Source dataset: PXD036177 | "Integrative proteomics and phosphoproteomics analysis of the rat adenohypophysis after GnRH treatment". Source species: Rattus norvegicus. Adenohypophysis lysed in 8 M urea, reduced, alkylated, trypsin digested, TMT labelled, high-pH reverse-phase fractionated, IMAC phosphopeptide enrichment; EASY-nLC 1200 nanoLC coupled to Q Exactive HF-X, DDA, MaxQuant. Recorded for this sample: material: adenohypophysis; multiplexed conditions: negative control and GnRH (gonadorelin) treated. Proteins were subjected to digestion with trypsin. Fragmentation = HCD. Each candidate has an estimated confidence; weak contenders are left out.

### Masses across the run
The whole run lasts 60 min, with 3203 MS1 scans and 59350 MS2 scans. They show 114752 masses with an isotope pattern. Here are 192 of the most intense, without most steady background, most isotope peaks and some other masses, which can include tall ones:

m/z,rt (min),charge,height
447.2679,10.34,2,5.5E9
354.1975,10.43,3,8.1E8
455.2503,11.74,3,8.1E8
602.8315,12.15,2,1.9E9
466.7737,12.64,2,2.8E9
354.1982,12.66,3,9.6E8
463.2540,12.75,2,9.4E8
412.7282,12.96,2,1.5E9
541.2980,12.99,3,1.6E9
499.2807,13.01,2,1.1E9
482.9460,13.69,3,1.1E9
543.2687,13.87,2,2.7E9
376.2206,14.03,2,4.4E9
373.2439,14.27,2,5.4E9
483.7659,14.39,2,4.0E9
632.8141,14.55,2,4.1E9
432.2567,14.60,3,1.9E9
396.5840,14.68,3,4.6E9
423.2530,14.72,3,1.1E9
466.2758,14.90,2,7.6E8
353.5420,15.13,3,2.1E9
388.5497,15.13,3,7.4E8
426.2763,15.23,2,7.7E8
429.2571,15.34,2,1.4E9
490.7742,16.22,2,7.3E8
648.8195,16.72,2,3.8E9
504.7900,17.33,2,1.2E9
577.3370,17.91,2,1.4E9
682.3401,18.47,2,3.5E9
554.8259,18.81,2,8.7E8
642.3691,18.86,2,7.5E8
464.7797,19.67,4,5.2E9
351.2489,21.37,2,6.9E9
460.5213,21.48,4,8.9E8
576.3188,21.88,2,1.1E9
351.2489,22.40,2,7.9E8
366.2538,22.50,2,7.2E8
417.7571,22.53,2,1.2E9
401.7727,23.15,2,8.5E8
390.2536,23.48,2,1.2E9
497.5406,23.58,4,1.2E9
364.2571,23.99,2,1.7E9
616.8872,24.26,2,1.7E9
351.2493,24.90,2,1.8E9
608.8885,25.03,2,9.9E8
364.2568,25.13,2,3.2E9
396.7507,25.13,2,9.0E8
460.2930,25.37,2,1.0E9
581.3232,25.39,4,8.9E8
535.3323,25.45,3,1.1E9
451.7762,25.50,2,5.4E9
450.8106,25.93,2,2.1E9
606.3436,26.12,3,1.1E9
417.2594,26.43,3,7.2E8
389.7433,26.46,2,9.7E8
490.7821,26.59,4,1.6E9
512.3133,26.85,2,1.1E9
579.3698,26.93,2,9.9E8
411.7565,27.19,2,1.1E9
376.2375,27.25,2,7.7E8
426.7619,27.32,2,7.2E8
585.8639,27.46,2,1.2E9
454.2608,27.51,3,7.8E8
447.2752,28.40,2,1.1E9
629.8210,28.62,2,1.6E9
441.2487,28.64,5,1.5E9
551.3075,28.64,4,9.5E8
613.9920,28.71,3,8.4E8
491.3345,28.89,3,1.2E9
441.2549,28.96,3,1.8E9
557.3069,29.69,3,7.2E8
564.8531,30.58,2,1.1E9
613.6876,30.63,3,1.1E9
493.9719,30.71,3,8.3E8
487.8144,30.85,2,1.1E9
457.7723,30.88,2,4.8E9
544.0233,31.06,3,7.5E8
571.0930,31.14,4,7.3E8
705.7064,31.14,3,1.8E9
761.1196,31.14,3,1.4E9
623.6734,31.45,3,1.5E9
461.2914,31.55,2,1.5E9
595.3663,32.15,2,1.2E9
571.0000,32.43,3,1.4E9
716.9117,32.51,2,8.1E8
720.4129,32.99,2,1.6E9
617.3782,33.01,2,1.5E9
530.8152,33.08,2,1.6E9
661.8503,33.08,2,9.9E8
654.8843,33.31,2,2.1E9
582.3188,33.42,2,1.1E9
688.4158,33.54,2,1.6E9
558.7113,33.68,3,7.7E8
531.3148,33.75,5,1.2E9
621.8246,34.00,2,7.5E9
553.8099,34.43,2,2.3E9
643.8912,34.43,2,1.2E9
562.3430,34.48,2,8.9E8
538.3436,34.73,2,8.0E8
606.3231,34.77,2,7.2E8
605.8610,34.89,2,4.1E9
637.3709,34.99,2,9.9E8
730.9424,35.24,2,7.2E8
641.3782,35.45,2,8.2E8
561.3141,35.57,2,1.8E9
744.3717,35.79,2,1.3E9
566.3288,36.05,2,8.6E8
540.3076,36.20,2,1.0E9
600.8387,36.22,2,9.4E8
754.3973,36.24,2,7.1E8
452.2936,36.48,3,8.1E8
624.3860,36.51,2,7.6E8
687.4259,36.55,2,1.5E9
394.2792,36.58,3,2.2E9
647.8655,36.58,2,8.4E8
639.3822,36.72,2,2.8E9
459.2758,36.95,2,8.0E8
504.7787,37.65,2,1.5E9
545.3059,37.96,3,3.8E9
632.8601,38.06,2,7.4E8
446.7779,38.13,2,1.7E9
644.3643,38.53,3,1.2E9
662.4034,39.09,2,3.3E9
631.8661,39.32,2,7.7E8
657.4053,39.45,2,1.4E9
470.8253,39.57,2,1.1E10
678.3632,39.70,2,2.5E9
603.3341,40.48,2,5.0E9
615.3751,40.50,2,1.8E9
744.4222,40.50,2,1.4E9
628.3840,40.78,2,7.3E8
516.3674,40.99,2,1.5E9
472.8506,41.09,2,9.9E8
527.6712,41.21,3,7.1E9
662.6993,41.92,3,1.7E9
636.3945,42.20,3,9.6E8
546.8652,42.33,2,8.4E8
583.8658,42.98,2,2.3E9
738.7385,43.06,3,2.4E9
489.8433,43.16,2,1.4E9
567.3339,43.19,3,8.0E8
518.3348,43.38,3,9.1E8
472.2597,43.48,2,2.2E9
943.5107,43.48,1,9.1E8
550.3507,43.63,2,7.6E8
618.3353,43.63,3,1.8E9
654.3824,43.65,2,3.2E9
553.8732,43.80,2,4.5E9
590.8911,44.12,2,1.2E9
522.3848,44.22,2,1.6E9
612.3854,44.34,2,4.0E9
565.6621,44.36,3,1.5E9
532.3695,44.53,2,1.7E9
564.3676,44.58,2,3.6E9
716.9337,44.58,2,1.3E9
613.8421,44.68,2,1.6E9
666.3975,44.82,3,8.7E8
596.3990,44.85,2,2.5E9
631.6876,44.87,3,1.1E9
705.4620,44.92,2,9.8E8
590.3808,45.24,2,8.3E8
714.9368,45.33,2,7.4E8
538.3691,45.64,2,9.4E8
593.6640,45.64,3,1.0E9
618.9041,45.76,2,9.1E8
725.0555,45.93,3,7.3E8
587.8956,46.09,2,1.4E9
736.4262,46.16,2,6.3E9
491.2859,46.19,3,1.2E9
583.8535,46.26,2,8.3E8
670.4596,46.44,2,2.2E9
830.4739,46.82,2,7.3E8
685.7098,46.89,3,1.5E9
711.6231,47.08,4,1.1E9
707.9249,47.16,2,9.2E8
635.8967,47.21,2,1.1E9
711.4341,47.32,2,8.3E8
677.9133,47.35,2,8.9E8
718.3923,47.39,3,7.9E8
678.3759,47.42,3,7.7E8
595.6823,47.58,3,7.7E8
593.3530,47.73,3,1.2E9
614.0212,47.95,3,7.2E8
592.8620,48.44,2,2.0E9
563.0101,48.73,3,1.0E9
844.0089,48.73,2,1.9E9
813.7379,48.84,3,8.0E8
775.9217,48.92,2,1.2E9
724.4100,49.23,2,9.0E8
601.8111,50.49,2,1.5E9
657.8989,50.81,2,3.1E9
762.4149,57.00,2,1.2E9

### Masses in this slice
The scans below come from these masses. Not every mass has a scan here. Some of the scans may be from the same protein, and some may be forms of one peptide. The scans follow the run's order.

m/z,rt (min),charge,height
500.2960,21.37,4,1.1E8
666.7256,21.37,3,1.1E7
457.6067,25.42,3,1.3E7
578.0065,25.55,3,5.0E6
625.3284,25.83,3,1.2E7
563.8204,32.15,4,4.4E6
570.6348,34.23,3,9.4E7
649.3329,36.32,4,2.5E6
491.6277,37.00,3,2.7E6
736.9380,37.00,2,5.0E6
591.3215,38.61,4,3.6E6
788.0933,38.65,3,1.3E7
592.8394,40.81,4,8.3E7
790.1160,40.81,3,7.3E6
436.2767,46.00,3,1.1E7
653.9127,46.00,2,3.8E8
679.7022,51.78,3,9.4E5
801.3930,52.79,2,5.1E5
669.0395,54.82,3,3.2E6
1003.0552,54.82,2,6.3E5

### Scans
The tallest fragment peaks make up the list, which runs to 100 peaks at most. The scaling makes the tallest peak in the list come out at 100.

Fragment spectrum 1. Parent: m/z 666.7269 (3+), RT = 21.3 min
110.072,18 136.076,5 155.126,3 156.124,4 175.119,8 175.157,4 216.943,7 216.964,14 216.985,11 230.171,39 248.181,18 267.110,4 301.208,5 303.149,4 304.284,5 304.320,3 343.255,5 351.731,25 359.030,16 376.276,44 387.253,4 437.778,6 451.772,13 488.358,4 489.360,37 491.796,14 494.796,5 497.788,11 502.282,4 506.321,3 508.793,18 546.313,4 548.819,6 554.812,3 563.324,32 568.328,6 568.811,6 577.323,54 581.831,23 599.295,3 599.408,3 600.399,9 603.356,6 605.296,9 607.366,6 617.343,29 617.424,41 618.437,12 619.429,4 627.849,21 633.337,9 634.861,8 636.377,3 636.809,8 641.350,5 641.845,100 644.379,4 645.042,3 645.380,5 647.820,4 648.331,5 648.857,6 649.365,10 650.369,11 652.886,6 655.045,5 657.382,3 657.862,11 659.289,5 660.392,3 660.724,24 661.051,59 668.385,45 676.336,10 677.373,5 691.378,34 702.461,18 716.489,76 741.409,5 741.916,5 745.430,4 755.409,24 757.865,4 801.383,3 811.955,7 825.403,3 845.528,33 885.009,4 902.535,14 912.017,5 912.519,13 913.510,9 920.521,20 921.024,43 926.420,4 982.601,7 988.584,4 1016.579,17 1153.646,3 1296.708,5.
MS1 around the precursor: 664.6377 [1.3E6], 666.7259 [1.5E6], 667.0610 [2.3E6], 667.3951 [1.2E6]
First choice: [+229.1629]-K[+229.1629]DAENHEVQLK[+229.1629]
Confidence in the match: very high, 99%
Source protein: Nuclear migration protein nudC (Nudc, Q63525)
Peak annotations:
* 110.07 = imm. H
* 230.17 = whole tag
* 267.11 = internal HE
* 351.73 = b2²⁺
* 376.28 = y1
* 387.25 = b3²⁺
* 451.77 = b4²⁺
* 489.36 = y2
* 491.80 = y6²⁺
* 508.79 = b5²⁺
* 548.82 = y7²⁺
* 568.81 = b6-NH3²⁺
* 577.32 = b6²⁺
* 599.41 = y3-H2O
* 600.40 = y3-NH3
* 617.42 = y3
* 633.34 = b7-NH3²⁺
* 641.85 = b7²⁺
* 648.86 = y9²⁺
* 660.72 = p-H2O³⁺
* 661.05 = p-NH3³⁺
* 691.38 = b8²⁺
* 702.46 = b2
* 716.49 = y4
* 755.41 = b9²⁺
* 811.96 = b10²⁺
* 845.53 = y5
* 902.54 = b4
* 982.60 = y6
* 988.58 = a5
* 1016.58 = b5
* 1153.65 = b6
* 1296.71 = y9

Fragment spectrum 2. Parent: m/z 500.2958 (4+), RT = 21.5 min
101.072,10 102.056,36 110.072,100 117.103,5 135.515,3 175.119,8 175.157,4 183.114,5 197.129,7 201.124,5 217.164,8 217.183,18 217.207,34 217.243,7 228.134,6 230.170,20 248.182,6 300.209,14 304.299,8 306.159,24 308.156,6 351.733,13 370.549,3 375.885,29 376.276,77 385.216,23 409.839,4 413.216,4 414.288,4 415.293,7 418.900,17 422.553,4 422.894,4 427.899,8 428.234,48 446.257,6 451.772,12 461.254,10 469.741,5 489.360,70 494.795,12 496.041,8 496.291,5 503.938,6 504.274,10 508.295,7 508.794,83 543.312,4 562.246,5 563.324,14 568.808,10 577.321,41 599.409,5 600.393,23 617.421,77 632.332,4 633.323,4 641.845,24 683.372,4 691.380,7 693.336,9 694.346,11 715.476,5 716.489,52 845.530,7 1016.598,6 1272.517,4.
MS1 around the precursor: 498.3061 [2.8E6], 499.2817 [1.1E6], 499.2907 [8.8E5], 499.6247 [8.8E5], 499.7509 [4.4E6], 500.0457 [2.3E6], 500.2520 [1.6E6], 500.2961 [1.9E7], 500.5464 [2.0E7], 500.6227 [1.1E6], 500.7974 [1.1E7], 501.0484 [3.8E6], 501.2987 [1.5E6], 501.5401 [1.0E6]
Same neutral mass as scan 1, at another charge and at about the same time. Shared peaks include scan 1's b6²⁺, b7²⁺, b8²⁺, y1, y2, y3, y4 and y5.
First choice: [+229.1629]-K[+229.1629]DAENHEVQLK[+229.1629]
Confidence in the match: very high, 99%
Source protein: Nuclear migration protein nudC (Nudc, Q63525)
Peak annotations:
* 101.07 = imm. Q
* 102.06 = imm. E
* 110.07 = imm. H
* 228.13 = internal VQ
* 230.17 = whole tag
* 351.73 = b2²⁺
* 376.28 = y1
* 385.22 = b6³⁺
* 428.23 = b7³⁺
* 451.77 = b4²⁺
* 461.25 = b8³⁺
* 489.36 = y2
* 496.04 = p-NH3⁴⁺
* 496.29 = p-NH3⁴⁺ 13C
* 503.94 = b9³⁺
* 504.27 = b9³⁺ 13C
* 508.79 = b5²⁺
* 568.81 = b6-NH3²⁺
* 577.32 = b6²⁺
* 599.41 = y3-H2O
* 600.39 = y3-NH3
* 617.42 = y3
* 633.32 = b7-NH3²⁺
* 641.85 = b7²⁺
* 691.38 = b8²⁺
* 716.49 = y4
* 845.53 = y5

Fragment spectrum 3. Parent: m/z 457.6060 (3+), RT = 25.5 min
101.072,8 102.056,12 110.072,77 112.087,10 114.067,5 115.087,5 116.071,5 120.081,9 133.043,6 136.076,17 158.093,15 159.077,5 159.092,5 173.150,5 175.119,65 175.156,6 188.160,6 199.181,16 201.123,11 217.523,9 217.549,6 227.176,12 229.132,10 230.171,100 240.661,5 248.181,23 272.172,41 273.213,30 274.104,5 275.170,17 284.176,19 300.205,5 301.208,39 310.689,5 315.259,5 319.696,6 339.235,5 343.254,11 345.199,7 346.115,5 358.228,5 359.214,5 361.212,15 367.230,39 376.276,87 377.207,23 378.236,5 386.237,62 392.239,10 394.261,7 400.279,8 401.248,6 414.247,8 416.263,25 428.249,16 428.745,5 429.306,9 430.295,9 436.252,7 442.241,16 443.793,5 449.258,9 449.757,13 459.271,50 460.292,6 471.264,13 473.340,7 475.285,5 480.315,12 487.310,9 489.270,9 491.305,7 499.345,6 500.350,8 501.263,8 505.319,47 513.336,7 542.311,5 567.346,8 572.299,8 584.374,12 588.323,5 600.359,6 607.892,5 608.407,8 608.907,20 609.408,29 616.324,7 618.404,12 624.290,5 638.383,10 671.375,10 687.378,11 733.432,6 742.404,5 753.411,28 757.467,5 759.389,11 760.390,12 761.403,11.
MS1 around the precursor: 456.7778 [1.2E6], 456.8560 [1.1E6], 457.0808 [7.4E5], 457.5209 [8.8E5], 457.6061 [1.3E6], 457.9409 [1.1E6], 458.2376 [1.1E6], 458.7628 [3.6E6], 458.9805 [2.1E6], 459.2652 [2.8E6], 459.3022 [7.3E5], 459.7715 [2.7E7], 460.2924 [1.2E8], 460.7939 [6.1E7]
First choice: [+229.1629]-HISADLEK[+229.1629]
Confidence in the match: very high, 99%
Source protein: Signal peptidase complex subunit 3 (Spcs3, Q568Z4)
Peak annotations:
* 102.06 = imm. E
* 110.07 = imm. H
* 230.17 = whole tag
* 240.66 = b2²⁺
* 274.10 = internal SAD
* 275.17 = b3-H2O²⁺
* 284.18 = b3²⁺
* 310.69 = b4-H2O²⁺
* 319.70 = b4²⁺
* 339.24 = a1
* 367.23 = b1
* 376.28 = y1
* 377.21 = b5²⁺
* 480.32 = b2
* 487.31 = y2-H2O
* 489.27 = b7-H2O²⁺
* 505.32 = y2
* 567.35 = b3
* 618.40 = y3
* 638.38 = b4
* 733.43 = y4
* 753.41 = b5

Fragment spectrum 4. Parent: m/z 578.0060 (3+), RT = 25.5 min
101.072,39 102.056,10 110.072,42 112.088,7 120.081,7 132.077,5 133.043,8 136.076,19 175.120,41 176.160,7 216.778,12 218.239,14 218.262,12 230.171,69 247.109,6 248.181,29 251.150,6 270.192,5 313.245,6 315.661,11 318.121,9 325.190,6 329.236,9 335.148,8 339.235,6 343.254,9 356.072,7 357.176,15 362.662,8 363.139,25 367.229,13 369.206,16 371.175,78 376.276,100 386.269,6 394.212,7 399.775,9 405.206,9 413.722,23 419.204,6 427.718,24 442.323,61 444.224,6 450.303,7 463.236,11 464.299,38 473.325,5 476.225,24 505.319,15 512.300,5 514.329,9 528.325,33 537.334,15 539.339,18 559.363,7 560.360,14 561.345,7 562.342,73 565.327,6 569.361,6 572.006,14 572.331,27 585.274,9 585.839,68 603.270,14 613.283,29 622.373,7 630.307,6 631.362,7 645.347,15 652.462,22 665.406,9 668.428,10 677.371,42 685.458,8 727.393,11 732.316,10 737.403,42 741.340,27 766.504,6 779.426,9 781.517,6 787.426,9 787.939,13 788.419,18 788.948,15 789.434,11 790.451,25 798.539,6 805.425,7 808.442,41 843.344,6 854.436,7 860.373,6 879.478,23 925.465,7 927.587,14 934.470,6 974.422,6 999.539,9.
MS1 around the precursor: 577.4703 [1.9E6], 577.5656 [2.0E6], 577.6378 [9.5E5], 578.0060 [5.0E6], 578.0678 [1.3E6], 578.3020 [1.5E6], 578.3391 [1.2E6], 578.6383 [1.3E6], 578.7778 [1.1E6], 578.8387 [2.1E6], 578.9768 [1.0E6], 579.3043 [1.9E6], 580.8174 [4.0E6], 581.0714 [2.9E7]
First choice: [+229.1629]-RVTVLEQN[+0.9840]GEK[+229.1629]
Confidence in the match: very high, 99%
Source protein: Charged multivesicular body protein 7 (Chmp7, D4A7H9)
Peak annotations:
* 101.07 = imm. Q
* 102.06 = imm. E
* 112.09 = imm. R-NH3
* 230.17 = whole tag
* 376.28 = y1
* 386.27 = b1
* 394.21 = y5-H2O²⁺
* 399.78 = b5²⁺
* 464.30 = b6²⁺
* 505.32 = y2
* 528.33 = b7²⁺
* 562.34 = y3
* 569.36 = b3-NH3
* 572.01 = p-H2O³⁺
* 572.33 = p-NH3³⁺
* 585.84 = b8²⁺
* 668.43 = b4-NH3
* 677.37 = y4
* 685.46 = b4
* 781.52 = b5-NH3
* 787.43 = y5-H2O
* 798.54 = b5
* 805.43 = y5
* 927.59 = b6
* 934.47 = y6

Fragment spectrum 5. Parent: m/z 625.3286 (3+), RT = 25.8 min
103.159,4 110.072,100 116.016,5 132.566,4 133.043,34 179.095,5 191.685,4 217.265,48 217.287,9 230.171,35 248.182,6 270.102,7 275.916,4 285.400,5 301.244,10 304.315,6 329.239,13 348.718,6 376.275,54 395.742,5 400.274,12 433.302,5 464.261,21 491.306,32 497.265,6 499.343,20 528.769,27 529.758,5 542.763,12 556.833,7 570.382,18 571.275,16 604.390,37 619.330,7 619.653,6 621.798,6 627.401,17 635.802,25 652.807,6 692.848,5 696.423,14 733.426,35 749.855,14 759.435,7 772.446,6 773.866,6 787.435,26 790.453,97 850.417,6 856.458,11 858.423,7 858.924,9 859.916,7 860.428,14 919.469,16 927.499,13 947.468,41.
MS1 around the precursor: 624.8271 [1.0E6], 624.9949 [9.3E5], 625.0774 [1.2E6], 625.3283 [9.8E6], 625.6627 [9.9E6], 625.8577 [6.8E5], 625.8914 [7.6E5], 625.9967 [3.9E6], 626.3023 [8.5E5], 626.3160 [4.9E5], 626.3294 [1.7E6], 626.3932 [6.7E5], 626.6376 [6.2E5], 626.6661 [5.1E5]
First choice: [+229.1629]-VAVAGC[+57.0215]C[+57.0215]HGELDK[+229.1629]
Confidence in the match: very high, 99%
Source protein: Lariat debranching enzyme (Dbr1, A6I2E0)
Peak annotations:
* 110.07 = imm. H
* 133.04 = imm. C(cam)
* 230.17 = whole tag
* 301.24 = a1
* 329.24 = b1
* 376.28 = y1
* 400.27 = b2
* 464.26 = y6²⁺
* 491.31 = y2
* 499.34 = b3
* 542.76 = b8²⁺
* 570.38 = b4
* 571.28 = b9²⁺
* 604.39 = y3
* 619.33 = p-H2O³⁺
* 619.65 = p-NH3³⁺
* 627.40 = b5
* 635.80 = b10²⁺
* 652.81 = y9²⁺
* 733.43 = y4
* 749.86 = b12²⁺
* 759.44 = a6
* 772.45 = y5-H2O
* 787.44 = b6
* 790.45 = y5
* 919.47 = a7
* 927.50 = y6
* 947.47 = b7

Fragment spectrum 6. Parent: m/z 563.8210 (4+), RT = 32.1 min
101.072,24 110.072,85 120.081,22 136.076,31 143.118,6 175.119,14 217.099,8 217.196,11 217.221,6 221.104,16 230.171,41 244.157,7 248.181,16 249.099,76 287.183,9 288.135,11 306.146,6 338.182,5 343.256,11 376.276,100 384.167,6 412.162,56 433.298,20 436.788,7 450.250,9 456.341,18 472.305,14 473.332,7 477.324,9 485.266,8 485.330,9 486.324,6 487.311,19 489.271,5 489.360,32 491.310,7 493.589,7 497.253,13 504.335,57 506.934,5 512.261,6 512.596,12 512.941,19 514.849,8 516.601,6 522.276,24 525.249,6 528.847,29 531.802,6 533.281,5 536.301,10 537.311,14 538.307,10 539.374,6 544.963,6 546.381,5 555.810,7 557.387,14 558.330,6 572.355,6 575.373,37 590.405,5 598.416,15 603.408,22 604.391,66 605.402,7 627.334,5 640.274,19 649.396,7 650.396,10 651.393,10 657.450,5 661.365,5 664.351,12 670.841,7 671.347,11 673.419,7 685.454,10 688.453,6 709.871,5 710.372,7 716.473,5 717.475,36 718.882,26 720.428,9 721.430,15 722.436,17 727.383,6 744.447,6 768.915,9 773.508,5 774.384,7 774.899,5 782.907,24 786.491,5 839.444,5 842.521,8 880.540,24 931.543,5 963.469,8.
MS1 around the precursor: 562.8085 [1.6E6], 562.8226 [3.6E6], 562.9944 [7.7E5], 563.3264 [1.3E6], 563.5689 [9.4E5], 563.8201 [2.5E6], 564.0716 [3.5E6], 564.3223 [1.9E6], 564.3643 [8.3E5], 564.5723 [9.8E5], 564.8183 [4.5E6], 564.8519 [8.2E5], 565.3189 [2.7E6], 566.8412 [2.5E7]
First choice: [+229.1629]-LITQTFNHHN[+0.9840]QLAQK[+229.1629]
Confidence in the match: high, 95%
Source protein: Nuclear migration protein nudC (Nudc, Q63525)
Peak annotations:
* 101.07 = imm. Q
* 110.07 = imm. H
* 120.08 = imm. F
* 230.17 = whole tag
* 244.16 = y2-NH3²⁺
* 343.26 = b1
* 376.28 = y1
* 456.34 = b2
* 486.32 = y2-H2O
* 487.31 = y2-NH3
* 504.34 = y2
* 522.28 = b11³⁺
* 539.37 = b3-H2O
* 557.39 = b3
* 575.37 = y3
* 657.45 = a4
* 661.37 = b9²⁺
* 685.45 = b4
* 688.45 = y4
* 709.87 = b10-H2O²⁺
* 710.37 = b10-NH3²⁺
* 718.88 = b10²⁺
* 774.38 = b11-NH3²⁺
* 782.91 = b11²⁺
* 786.49 = b5
* 839.44 = b12²⁺
* 931.54 = y6

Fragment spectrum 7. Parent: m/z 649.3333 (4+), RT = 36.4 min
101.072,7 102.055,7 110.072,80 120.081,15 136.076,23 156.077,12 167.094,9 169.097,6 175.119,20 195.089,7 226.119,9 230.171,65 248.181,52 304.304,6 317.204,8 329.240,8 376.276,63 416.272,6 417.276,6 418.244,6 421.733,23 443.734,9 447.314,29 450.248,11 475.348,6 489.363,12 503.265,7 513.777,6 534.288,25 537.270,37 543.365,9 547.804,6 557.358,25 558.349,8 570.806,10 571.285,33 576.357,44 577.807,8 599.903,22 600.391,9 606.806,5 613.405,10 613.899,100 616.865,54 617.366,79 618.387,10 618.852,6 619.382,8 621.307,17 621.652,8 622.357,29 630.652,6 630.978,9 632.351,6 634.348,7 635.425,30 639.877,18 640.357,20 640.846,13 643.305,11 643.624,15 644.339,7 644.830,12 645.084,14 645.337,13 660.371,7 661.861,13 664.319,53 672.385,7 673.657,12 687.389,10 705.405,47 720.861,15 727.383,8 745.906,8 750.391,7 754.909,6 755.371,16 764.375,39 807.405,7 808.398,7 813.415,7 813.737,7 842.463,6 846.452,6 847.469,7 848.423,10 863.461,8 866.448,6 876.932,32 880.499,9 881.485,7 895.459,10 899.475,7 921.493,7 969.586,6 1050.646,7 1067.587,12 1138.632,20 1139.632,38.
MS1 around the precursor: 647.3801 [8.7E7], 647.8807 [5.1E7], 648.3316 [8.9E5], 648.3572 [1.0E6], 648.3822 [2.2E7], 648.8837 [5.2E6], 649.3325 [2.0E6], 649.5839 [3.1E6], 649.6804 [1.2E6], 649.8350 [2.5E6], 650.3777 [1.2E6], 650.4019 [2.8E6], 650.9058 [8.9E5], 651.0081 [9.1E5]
First choice: no peptide assigned

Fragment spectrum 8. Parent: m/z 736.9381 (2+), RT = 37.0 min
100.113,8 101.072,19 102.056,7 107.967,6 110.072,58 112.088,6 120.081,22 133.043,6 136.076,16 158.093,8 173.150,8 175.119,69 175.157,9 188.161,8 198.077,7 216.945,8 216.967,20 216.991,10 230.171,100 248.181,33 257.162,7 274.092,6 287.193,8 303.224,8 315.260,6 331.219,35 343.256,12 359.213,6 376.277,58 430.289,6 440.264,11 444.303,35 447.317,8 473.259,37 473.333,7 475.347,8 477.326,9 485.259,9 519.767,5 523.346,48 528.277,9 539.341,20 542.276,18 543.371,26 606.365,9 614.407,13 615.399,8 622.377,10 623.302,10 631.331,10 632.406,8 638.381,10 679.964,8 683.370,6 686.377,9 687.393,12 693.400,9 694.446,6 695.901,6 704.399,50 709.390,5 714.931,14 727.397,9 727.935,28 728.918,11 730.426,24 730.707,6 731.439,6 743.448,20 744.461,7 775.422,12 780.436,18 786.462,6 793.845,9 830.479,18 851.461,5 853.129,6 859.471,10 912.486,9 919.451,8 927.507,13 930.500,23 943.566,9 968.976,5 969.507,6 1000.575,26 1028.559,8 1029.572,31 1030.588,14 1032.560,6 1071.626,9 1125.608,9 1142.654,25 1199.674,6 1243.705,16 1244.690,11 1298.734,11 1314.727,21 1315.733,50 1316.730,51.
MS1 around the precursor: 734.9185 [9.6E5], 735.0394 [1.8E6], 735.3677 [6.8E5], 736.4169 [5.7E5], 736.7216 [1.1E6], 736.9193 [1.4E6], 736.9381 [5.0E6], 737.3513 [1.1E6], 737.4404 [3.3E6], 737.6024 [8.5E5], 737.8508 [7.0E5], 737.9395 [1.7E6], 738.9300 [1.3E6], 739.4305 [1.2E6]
First choice: [+229.1629]-TIVAESLQQVR
Confidence in the match: very high, 99%
Source protein: Signal transducer and activator of transcription (Q7TP57)
Peak annotations:
* 101.07 = imm. Q
* 102.06 = imm. E
* 112.09 = imm. R-NH3
* 158.09 = y1-NH3
* 175.12 = y1
* 230.17 = whole tag
* 257.16 = y2-NH3
* 303.22 = a1
* 331.22 = b1
* 444.30 = b2
* 543.37 = b3
* 614.41 = b4
* 727.94 = p-H2O²⁺
* 730.43 = y6
* 743.45 = b5
* 830.48 = b6
* 859.47 = y7
* 912.49 = y8-H2O
* 930.50 = y8
* 943.57 = b7
* 1029.57 = y9
* 1071.63 = b8
* 1142.65 = y10
* 1199.67 = b9

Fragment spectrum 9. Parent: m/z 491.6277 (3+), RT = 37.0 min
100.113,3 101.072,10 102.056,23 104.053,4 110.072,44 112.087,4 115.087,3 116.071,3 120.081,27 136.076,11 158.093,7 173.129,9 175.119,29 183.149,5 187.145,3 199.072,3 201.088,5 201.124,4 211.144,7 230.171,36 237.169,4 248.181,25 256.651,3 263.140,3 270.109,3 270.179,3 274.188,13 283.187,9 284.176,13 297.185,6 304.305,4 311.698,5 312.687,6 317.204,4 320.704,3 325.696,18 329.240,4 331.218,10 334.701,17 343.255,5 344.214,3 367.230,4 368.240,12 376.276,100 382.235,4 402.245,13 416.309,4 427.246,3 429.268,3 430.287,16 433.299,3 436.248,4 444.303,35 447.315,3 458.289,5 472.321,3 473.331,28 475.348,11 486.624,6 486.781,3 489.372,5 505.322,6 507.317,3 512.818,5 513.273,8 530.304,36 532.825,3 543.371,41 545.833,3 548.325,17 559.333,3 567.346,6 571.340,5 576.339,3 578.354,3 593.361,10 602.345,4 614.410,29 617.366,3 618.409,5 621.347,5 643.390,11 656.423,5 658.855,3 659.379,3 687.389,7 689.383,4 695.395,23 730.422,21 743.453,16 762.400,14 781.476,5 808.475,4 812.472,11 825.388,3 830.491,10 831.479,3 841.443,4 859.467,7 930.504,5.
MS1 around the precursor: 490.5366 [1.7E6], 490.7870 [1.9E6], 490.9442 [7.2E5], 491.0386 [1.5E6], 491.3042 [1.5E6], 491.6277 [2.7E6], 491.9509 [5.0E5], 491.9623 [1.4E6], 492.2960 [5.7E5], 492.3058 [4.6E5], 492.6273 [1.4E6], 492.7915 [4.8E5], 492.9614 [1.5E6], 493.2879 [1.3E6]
The same neutral mass as scan 8, at another charge and at about the same time. Shared peaks include scan 8's b3, b4, b5, b6, y1, y6, y7 and y8.
First choice: [+229.1629]-TIVAESLQQVR
Confidence in the match: very high, 99%
Source protein: Signal transducer and activator of transcription (Q7TP57)
Peak annotations:
* 101.07 = imm. Q
* 102.06 = imm. E
* 112.09 = imm. R-NH3
* 158.09 = y1-NH3
* 175.12 = y1
* 230.17 = whole tag
* 274.19 = y2
* 331.22 = b1
* 402.25 = y3
* 416.31 = a2
* 444.30 = b2
* 513.27 = y4-NH3
* 530.30 = y4
* 543.37 = b3
* 614.41 = b4
* 643.39 = y5
* 730.42 = y6
* 743.45 = b5
* 812.47 = b6-H2O
* 830.49 = b6
* 841.44 = y7-H2O
* 859.47 = y7
* 930.50 = y8

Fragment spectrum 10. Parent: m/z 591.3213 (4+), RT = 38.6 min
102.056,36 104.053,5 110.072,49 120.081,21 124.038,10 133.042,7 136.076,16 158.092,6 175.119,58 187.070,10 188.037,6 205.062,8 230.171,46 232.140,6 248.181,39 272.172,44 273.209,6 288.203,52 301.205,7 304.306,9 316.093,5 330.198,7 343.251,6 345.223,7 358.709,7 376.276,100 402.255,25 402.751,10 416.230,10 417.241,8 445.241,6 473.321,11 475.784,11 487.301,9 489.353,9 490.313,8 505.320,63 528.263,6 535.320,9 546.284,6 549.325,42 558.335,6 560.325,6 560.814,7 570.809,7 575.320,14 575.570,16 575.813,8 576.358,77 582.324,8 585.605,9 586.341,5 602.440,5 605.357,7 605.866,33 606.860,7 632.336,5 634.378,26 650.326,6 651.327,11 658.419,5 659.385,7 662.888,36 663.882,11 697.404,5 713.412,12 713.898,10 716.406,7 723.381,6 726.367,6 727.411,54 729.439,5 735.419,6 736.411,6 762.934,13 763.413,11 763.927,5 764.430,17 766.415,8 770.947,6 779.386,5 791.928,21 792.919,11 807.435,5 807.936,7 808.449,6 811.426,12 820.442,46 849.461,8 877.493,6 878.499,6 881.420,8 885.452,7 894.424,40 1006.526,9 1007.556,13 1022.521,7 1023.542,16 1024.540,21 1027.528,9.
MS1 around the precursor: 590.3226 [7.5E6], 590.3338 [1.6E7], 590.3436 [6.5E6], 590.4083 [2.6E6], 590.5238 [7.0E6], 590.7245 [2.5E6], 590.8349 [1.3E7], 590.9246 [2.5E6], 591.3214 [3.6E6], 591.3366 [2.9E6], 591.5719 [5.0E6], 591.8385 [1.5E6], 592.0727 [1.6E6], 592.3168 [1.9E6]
First choice: [+229.1629]-K[+229.1629]TDFFIGGEEGM[+15.9949]AEK[+229.1629]
Confidence in the match: very high, 99%
Source protein: Nuclear migration protein nudC (Nudc, Q63525)
Peak annotations:
* 102.06 = imm. E
* 104.05 = imm. M
* 120.08 = imm. F
* 230.17 = whole tag
* 376.28 = y1
* 402.26 = b3²⁺
* 505.32 = y2
* 549.33 = b5²⁺
* 575.32 = p-CH4SO⁴⁺
* 575.57 = p-CH4SO⁴⁺ 13C
* 576.36 = y3
* 605.87 = b6²⁺
* 634.38 = b7²⁺
* 662.89 = b8²⁺
* 727.41 = b9²⁺
* 791.93 = b10²⁺
* 820.44 = b11²⁺
* 885.45 = b12-NH3²⁺

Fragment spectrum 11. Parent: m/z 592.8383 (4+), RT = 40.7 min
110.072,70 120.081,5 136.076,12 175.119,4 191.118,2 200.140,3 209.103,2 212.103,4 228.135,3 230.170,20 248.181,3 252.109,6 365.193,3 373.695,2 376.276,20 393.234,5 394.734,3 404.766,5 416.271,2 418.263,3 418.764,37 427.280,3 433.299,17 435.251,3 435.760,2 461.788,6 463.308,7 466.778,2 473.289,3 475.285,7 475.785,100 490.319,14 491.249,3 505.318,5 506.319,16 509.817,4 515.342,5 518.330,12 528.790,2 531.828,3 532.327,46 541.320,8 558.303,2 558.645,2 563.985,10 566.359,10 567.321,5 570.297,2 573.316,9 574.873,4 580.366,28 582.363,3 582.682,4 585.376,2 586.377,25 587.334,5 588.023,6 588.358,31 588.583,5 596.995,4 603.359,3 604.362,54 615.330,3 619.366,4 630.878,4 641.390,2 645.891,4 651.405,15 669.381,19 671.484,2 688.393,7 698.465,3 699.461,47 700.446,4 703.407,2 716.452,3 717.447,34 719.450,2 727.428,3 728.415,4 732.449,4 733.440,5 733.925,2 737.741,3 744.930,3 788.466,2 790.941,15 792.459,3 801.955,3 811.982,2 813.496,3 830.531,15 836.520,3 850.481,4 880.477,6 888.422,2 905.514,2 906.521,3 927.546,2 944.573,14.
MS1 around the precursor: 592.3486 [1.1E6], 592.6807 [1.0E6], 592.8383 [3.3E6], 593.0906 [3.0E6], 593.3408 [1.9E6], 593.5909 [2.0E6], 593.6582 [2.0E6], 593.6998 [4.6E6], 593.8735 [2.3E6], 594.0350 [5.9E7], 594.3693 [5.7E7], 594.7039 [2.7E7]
First choice: [+229.1629]-YLYPNIDK[+229.1629]DHAFGK[+229.1629]
Confidence in the match: very high, 99%
Source protein: Signal transducer and activator of transcription (Q7TP57)
Peak annotations:
* 110.07 = imm. H
* 120.08 = imm. F
* 136.08 = imm. Y
* 230.17 = whole tag
* 376.28 = y1
* 393.23 = b1
* 394.73 = y5²⁺
* 416.27 = y2-NH3
* 433.30 = y2
* 506.32 = b2
* 567.32 = y11³⁺
* 573.32 = b10³⁺
* 580.37 = y3
* 586.38 = internal IDK[+229.1629]
* 588.58 = p-NH3⁴⁺
* 597.00 = b11³⁺
* 630.88 = y7²⁺
* 641.39 = a3
* 651.41 = y4
* 669.38 = b3
* 688.39 = y8²⁺
* 744.93 = y9²⁺
* 788.47 = y5
* 790.94 = b9²⁺
* 801.96 = y10²⁺
* 850.48 = y11²⁺
* 880.48 = b5
Probably co-isolated: [+229.1629]-FLEIHGETIEK[+229.1629] (3+), giving y2 505.32, b3 619.37, y4 719.45, b4 732.45, y6 905.51

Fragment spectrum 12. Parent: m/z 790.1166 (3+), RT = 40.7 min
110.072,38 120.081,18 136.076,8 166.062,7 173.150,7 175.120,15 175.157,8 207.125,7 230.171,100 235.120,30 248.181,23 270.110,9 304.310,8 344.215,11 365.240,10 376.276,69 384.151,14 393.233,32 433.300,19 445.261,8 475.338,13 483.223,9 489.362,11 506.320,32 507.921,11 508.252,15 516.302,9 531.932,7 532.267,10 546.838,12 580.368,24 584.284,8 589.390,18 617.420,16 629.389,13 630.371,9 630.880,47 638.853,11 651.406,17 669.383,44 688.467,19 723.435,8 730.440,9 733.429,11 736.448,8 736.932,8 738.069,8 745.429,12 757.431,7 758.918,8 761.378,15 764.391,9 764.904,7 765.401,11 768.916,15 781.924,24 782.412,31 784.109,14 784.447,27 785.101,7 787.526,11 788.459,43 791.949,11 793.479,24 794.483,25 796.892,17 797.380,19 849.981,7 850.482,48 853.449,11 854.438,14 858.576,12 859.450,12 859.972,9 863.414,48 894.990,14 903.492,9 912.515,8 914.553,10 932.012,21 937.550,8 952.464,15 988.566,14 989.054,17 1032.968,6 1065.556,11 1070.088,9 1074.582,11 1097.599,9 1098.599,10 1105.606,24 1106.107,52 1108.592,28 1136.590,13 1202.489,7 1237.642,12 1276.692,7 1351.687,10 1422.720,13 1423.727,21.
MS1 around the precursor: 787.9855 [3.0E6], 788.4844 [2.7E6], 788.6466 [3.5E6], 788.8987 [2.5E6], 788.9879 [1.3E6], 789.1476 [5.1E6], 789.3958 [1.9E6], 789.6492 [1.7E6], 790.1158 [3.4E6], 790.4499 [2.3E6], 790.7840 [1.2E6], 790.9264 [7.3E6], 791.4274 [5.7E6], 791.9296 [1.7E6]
The same neutral mass as scan 11, in a different charge state and at about the same time. Recurring here: that scan's b3, y1, y2, y3, y4, y5, y7²⁺ and y11²⁺.
First choice: [+229.1629]-YLYPNIDK[+229.1629]DHAFGK[+229.1629]
Confidence in the match: very high, 99%
Source protein: Signal transducer and activator of transcription (Q7TP57)
Peak annotations:
* 110.07 = imm. H
* 120.08 = imm. F
* 136.08 = imm. Y
* 230.17 = whole tag
* 365.24 = a1
* 376.28 = y1
* 393.23 = b1
* 433.30 = y2
* 506.32 = b2
* 580.37 = y3
* 630.88 = y7²⁺
* 651.41 = y4
* 669.38 = b3
* 733.43 = b8²⁺
* 784.11 = p-H2O³⁺
* 784.45 = p-NH3³⁺
* 788.46 = y5
* 850.48 = y11²⁺
* 894.99 = b11²⁺
* 903.49 = y6
* 932.01 = y12²⁺
* 988.57 = y13²⁺
* 1108.59 = b7
Probably co-isolated: [+229.1629]-NTALTLAC[+57.0215]FQGR (2+), giving y1 175.12, b2 445.26, b3 516.30, b7 914.55, y8 952.46, y9 1065.56, b8 1074.58, y10 1136.59, y11 1237.64

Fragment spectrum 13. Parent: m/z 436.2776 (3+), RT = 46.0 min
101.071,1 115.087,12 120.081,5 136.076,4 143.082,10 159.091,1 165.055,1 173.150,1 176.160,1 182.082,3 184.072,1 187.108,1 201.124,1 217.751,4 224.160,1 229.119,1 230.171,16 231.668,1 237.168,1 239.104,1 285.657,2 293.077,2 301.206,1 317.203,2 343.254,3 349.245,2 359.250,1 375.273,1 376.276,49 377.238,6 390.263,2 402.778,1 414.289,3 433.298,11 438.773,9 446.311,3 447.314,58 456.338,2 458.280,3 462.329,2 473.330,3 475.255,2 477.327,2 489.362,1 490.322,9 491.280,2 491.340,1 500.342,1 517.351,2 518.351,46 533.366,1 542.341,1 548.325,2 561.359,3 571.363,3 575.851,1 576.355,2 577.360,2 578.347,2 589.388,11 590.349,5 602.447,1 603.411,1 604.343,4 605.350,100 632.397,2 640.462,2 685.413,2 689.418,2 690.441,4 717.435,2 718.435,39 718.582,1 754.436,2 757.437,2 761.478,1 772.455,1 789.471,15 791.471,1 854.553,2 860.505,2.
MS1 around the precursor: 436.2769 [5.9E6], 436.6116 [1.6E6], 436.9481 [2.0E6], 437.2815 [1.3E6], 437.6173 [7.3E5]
First choice: [+229.1629]-FIDIAAAK[+229.1629]
Confidence in the match: very high, 99%
Source protein: DnaJ homolog subfamily C member 3 (Dnajc3, Q9R0T3)
Peak annotations:
* 115.09 = internal AA-CO
* 120.08 = imm. F
* 143.08 = internal AA
* 201.12 = internal ID-CO
* 224.16 = y2²⁺
* 229.12 = internal ID
* 230.17 = whole tag
* 349.25 = a1
* 359.25 = y1-NH3
* 376.28 = y1
* 377.24 = b1
* 447.31 = y2
* 462.33 = a2
* 490.32 = b2
* 500.34 = y3-H2O
* 518.35 = y3
* 577.36 = a3
* 589.39 = y4
* 605.35 = b3
* 690.44 = a4
* 718.44 = b4
* 761.48 = a5
* 789.47 = b5
* 860.51 = b6

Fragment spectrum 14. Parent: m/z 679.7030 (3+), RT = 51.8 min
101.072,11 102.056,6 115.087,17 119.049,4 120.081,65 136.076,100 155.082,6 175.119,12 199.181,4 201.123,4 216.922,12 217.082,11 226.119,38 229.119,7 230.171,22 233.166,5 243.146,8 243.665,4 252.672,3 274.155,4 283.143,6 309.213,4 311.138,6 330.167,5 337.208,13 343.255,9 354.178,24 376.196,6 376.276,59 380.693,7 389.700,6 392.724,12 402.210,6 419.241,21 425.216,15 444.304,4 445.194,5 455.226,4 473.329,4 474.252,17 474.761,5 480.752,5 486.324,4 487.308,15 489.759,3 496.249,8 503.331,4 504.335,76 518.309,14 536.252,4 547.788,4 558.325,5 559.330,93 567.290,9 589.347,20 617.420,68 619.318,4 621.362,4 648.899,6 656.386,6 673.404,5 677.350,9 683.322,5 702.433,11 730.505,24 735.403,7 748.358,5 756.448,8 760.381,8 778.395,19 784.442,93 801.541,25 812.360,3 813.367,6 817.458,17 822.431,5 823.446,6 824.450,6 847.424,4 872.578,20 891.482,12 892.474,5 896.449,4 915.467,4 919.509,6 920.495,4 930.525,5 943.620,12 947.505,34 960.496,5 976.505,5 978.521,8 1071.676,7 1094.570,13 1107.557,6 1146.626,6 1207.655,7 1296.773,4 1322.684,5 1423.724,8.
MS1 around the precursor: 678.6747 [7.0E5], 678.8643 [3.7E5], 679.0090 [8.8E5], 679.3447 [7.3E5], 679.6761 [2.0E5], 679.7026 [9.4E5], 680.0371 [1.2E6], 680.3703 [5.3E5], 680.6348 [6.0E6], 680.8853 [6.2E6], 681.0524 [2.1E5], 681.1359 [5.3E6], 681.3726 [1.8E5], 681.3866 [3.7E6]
First choice: [+229.1629]-W[+31.9898]TQTLSELDLAVPFR
Confidence in the match: high, 85%
Also possible: other, very low, 15%
Source protein: Nuclear migration protein nudC (Nudc, Q63525)
Peak annotations:
* 101.07 = imm. Q
* 102.06 = imm. E
* 120.08 = imm. F
* 175.12 = y1
* 230.17 = whole tag
* 402.21 = y3-NH3
* 419.24 = y3
* 518.31 = y4
* 589.35 = y5
* 677.35 = b3
* 702.43 = y6
* 760.38 = b4-H2O
* 778.40 = b4
* 817.46 = y7
* 891.48 = b5
* 960.50 = b6-H2O
* 978.52 = b6
* 1107.56 = b7
* 1146.63 = y10

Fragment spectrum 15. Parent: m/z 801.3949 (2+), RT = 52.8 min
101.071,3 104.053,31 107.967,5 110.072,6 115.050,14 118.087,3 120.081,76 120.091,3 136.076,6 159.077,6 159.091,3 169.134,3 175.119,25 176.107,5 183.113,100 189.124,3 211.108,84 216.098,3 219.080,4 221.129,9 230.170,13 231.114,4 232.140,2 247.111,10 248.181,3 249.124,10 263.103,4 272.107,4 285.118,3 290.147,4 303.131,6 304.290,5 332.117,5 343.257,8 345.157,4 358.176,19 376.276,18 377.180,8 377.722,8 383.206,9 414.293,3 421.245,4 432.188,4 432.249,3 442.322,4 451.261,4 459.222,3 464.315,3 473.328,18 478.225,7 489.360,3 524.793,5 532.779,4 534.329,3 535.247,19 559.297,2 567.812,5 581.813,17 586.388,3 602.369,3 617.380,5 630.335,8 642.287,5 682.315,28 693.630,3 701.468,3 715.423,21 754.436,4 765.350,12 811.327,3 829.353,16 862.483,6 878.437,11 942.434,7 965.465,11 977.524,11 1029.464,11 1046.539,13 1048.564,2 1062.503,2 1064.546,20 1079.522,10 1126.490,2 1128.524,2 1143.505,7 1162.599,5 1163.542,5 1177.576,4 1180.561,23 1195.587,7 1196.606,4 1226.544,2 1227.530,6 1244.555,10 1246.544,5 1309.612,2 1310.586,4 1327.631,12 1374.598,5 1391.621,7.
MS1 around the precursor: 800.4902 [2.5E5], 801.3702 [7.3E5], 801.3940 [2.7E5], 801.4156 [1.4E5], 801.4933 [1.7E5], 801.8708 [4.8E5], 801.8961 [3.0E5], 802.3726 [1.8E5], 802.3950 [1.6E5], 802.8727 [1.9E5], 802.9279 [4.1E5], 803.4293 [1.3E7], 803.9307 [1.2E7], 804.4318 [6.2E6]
First choice: [+229.1629]-IVGSEFDSMMSAV
Confidence in the match: very high, 99%
Source protein: Signal transducer and activator of transcription (Q7TP57)
Peak annotations:
* 104.05 = imm. M
* 118.09 = y1
* 120.08 = imm. F
* 189.12 = y2
* 230.17 = whole tag
* 343.26 = b1
* 442.32 = b2
* 586.39 = b4
* 715.42 = b5
* 862.48 = b6
* 977.52 = b7
* 1046.54 = b8-H2O
* 1064.55 = b8
* 1177.58 = b9-H2O
* 1195.59 = b9

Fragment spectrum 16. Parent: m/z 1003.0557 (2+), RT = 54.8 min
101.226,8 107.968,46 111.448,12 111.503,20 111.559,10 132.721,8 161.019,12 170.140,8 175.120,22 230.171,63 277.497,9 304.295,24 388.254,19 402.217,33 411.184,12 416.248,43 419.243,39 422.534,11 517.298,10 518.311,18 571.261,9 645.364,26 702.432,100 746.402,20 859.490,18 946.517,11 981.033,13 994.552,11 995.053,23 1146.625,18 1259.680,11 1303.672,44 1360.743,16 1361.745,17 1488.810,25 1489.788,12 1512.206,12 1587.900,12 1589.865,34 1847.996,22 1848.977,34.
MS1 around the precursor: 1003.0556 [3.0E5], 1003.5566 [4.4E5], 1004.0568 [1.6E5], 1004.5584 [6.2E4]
Relative to scan 14, the neutral mass is about 31.99 Da lighter. Shared peaks include that scan's y1, y3, y4, y6 and y10. Shifted by that mass: that scan's b3 to 645.36, b4 to 746.40, b5 to 859.49, b6 to 946.52.
First choice: [+229.1629]-WTQTLSELDLAVPFR
Confidence in the match: very high, 99%
Source protein: Nuclear migration protein nudC (Nudc, Q63525)
Peak annotations:
* 175.12 = y1
* 230.17 = whole tag
* 388.25 = a1
* 402.22 = y3-NH3
* 416.25 = b1
* 419.24 = y3
* 517.30 = b2
* 518.31 = y4
* 645.36 = b3
* 702.43 = y6
* 746.40 = b4
* 859.49 = b5
* 946.52 = b6
* 994.55 = p-NH3²⁺
* 995.05 = p-NH3²⁺ 13C
* 1146.63 = y10
* 1259.68 = y11
* 1303.67 = b9
* 1360.74 = y12
* 1361.75 = y12 13C
* 1488.81 = y13
* 1589.87 = y14

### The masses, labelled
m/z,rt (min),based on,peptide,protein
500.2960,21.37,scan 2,[+229.1629]-K[+229.1629]DAENHEVQLK[+229.1629],Nudc
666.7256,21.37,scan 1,[+229.1629]-K[+229.1629]DAENHEVQLK[+229.1629],Nudc
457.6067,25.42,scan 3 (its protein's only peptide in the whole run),[+229.1629]-HISADLEK[+229.1629],Spcs3 (rests on one peptide)
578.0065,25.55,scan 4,[+229.1629]-RVTVLEQN[+0.9840]GEK[+229.1629],Chmp7
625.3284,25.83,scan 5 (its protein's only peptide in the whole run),[+229.1629]-VAVAGC[+57.0215]C[+57.0215]HGELDK[+229.1629],Dbr1 (rests on one peptide)
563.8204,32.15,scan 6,[+229.1629]-LITQTFNHHN[+0.9840]QLAQK[+229.1629],Nudc
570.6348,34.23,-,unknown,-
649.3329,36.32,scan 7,unknown,-
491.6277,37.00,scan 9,[+229.1629]-TIVAESLQQVR,Signal transducer and activator of transcription (Q7TP57)
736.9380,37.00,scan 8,[+229.1629]-TIVAESLQQVR,Signal transducer and activator of transcription (Q7TP57)
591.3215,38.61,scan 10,[+229.1629]-K[+229.1629]TDFFIGGEEGM[+15.9949]AEK[+229.1629],Nudc
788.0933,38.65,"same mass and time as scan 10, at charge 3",[+229.1629]-K[+229.1629]TDFFIGGEEGM[+15.9949]AEK[+229.1629],Nudc
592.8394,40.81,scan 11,[+229.1629]-YLYPNIDK[+229.1629]DHAFGK[+229.1629],Signal transducer and activator of transcription (Q7TP57)
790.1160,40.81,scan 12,[+229.1629]-YLYPNIDK[+229.1629]DHAFGK[+229.1629],Signal transducer and activator of transcription (Q7TP57)
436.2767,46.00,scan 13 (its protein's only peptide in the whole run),[+229.1629]-FIDIAAAK[+229.1629],Dnajc3 (rests on one peptide)
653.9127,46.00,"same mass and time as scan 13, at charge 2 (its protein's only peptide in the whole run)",[+229.1629]-FIDIAAAK[+229.1629],Dnajc3 (rests on one peptide)
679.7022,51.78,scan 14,[+229.1629]-W[+31.9898]TQTLSELDLAVPFR,Nudc
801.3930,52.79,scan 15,[+229.1629]-IVGSEFDSMMSAV,Signal transducer and activator of transcription (Q7TP57)
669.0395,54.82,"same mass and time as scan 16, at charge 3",[+229.1629]-WTQTLSELDLAVPFR,Nudc
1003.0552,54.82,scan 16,[+229.1629]-WTQTLSELDLAVPFR,Nudc

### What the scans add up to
- Scans 1, 2, 6, 10, 14 and 16: 4 peptides of Nuclear migration protein nudC (Nudc, Q63525). These scans cover residues 39-68, 123-133 and 175-189 of its 332 residues.
- Scans 8, 9, 11, 12 and 15: 3 peptides of Signal transducer and activator of transcription (Q7TP57). These scans cover residues 726-736, 1082-1095 and 1153-1165 of its 1165 residues.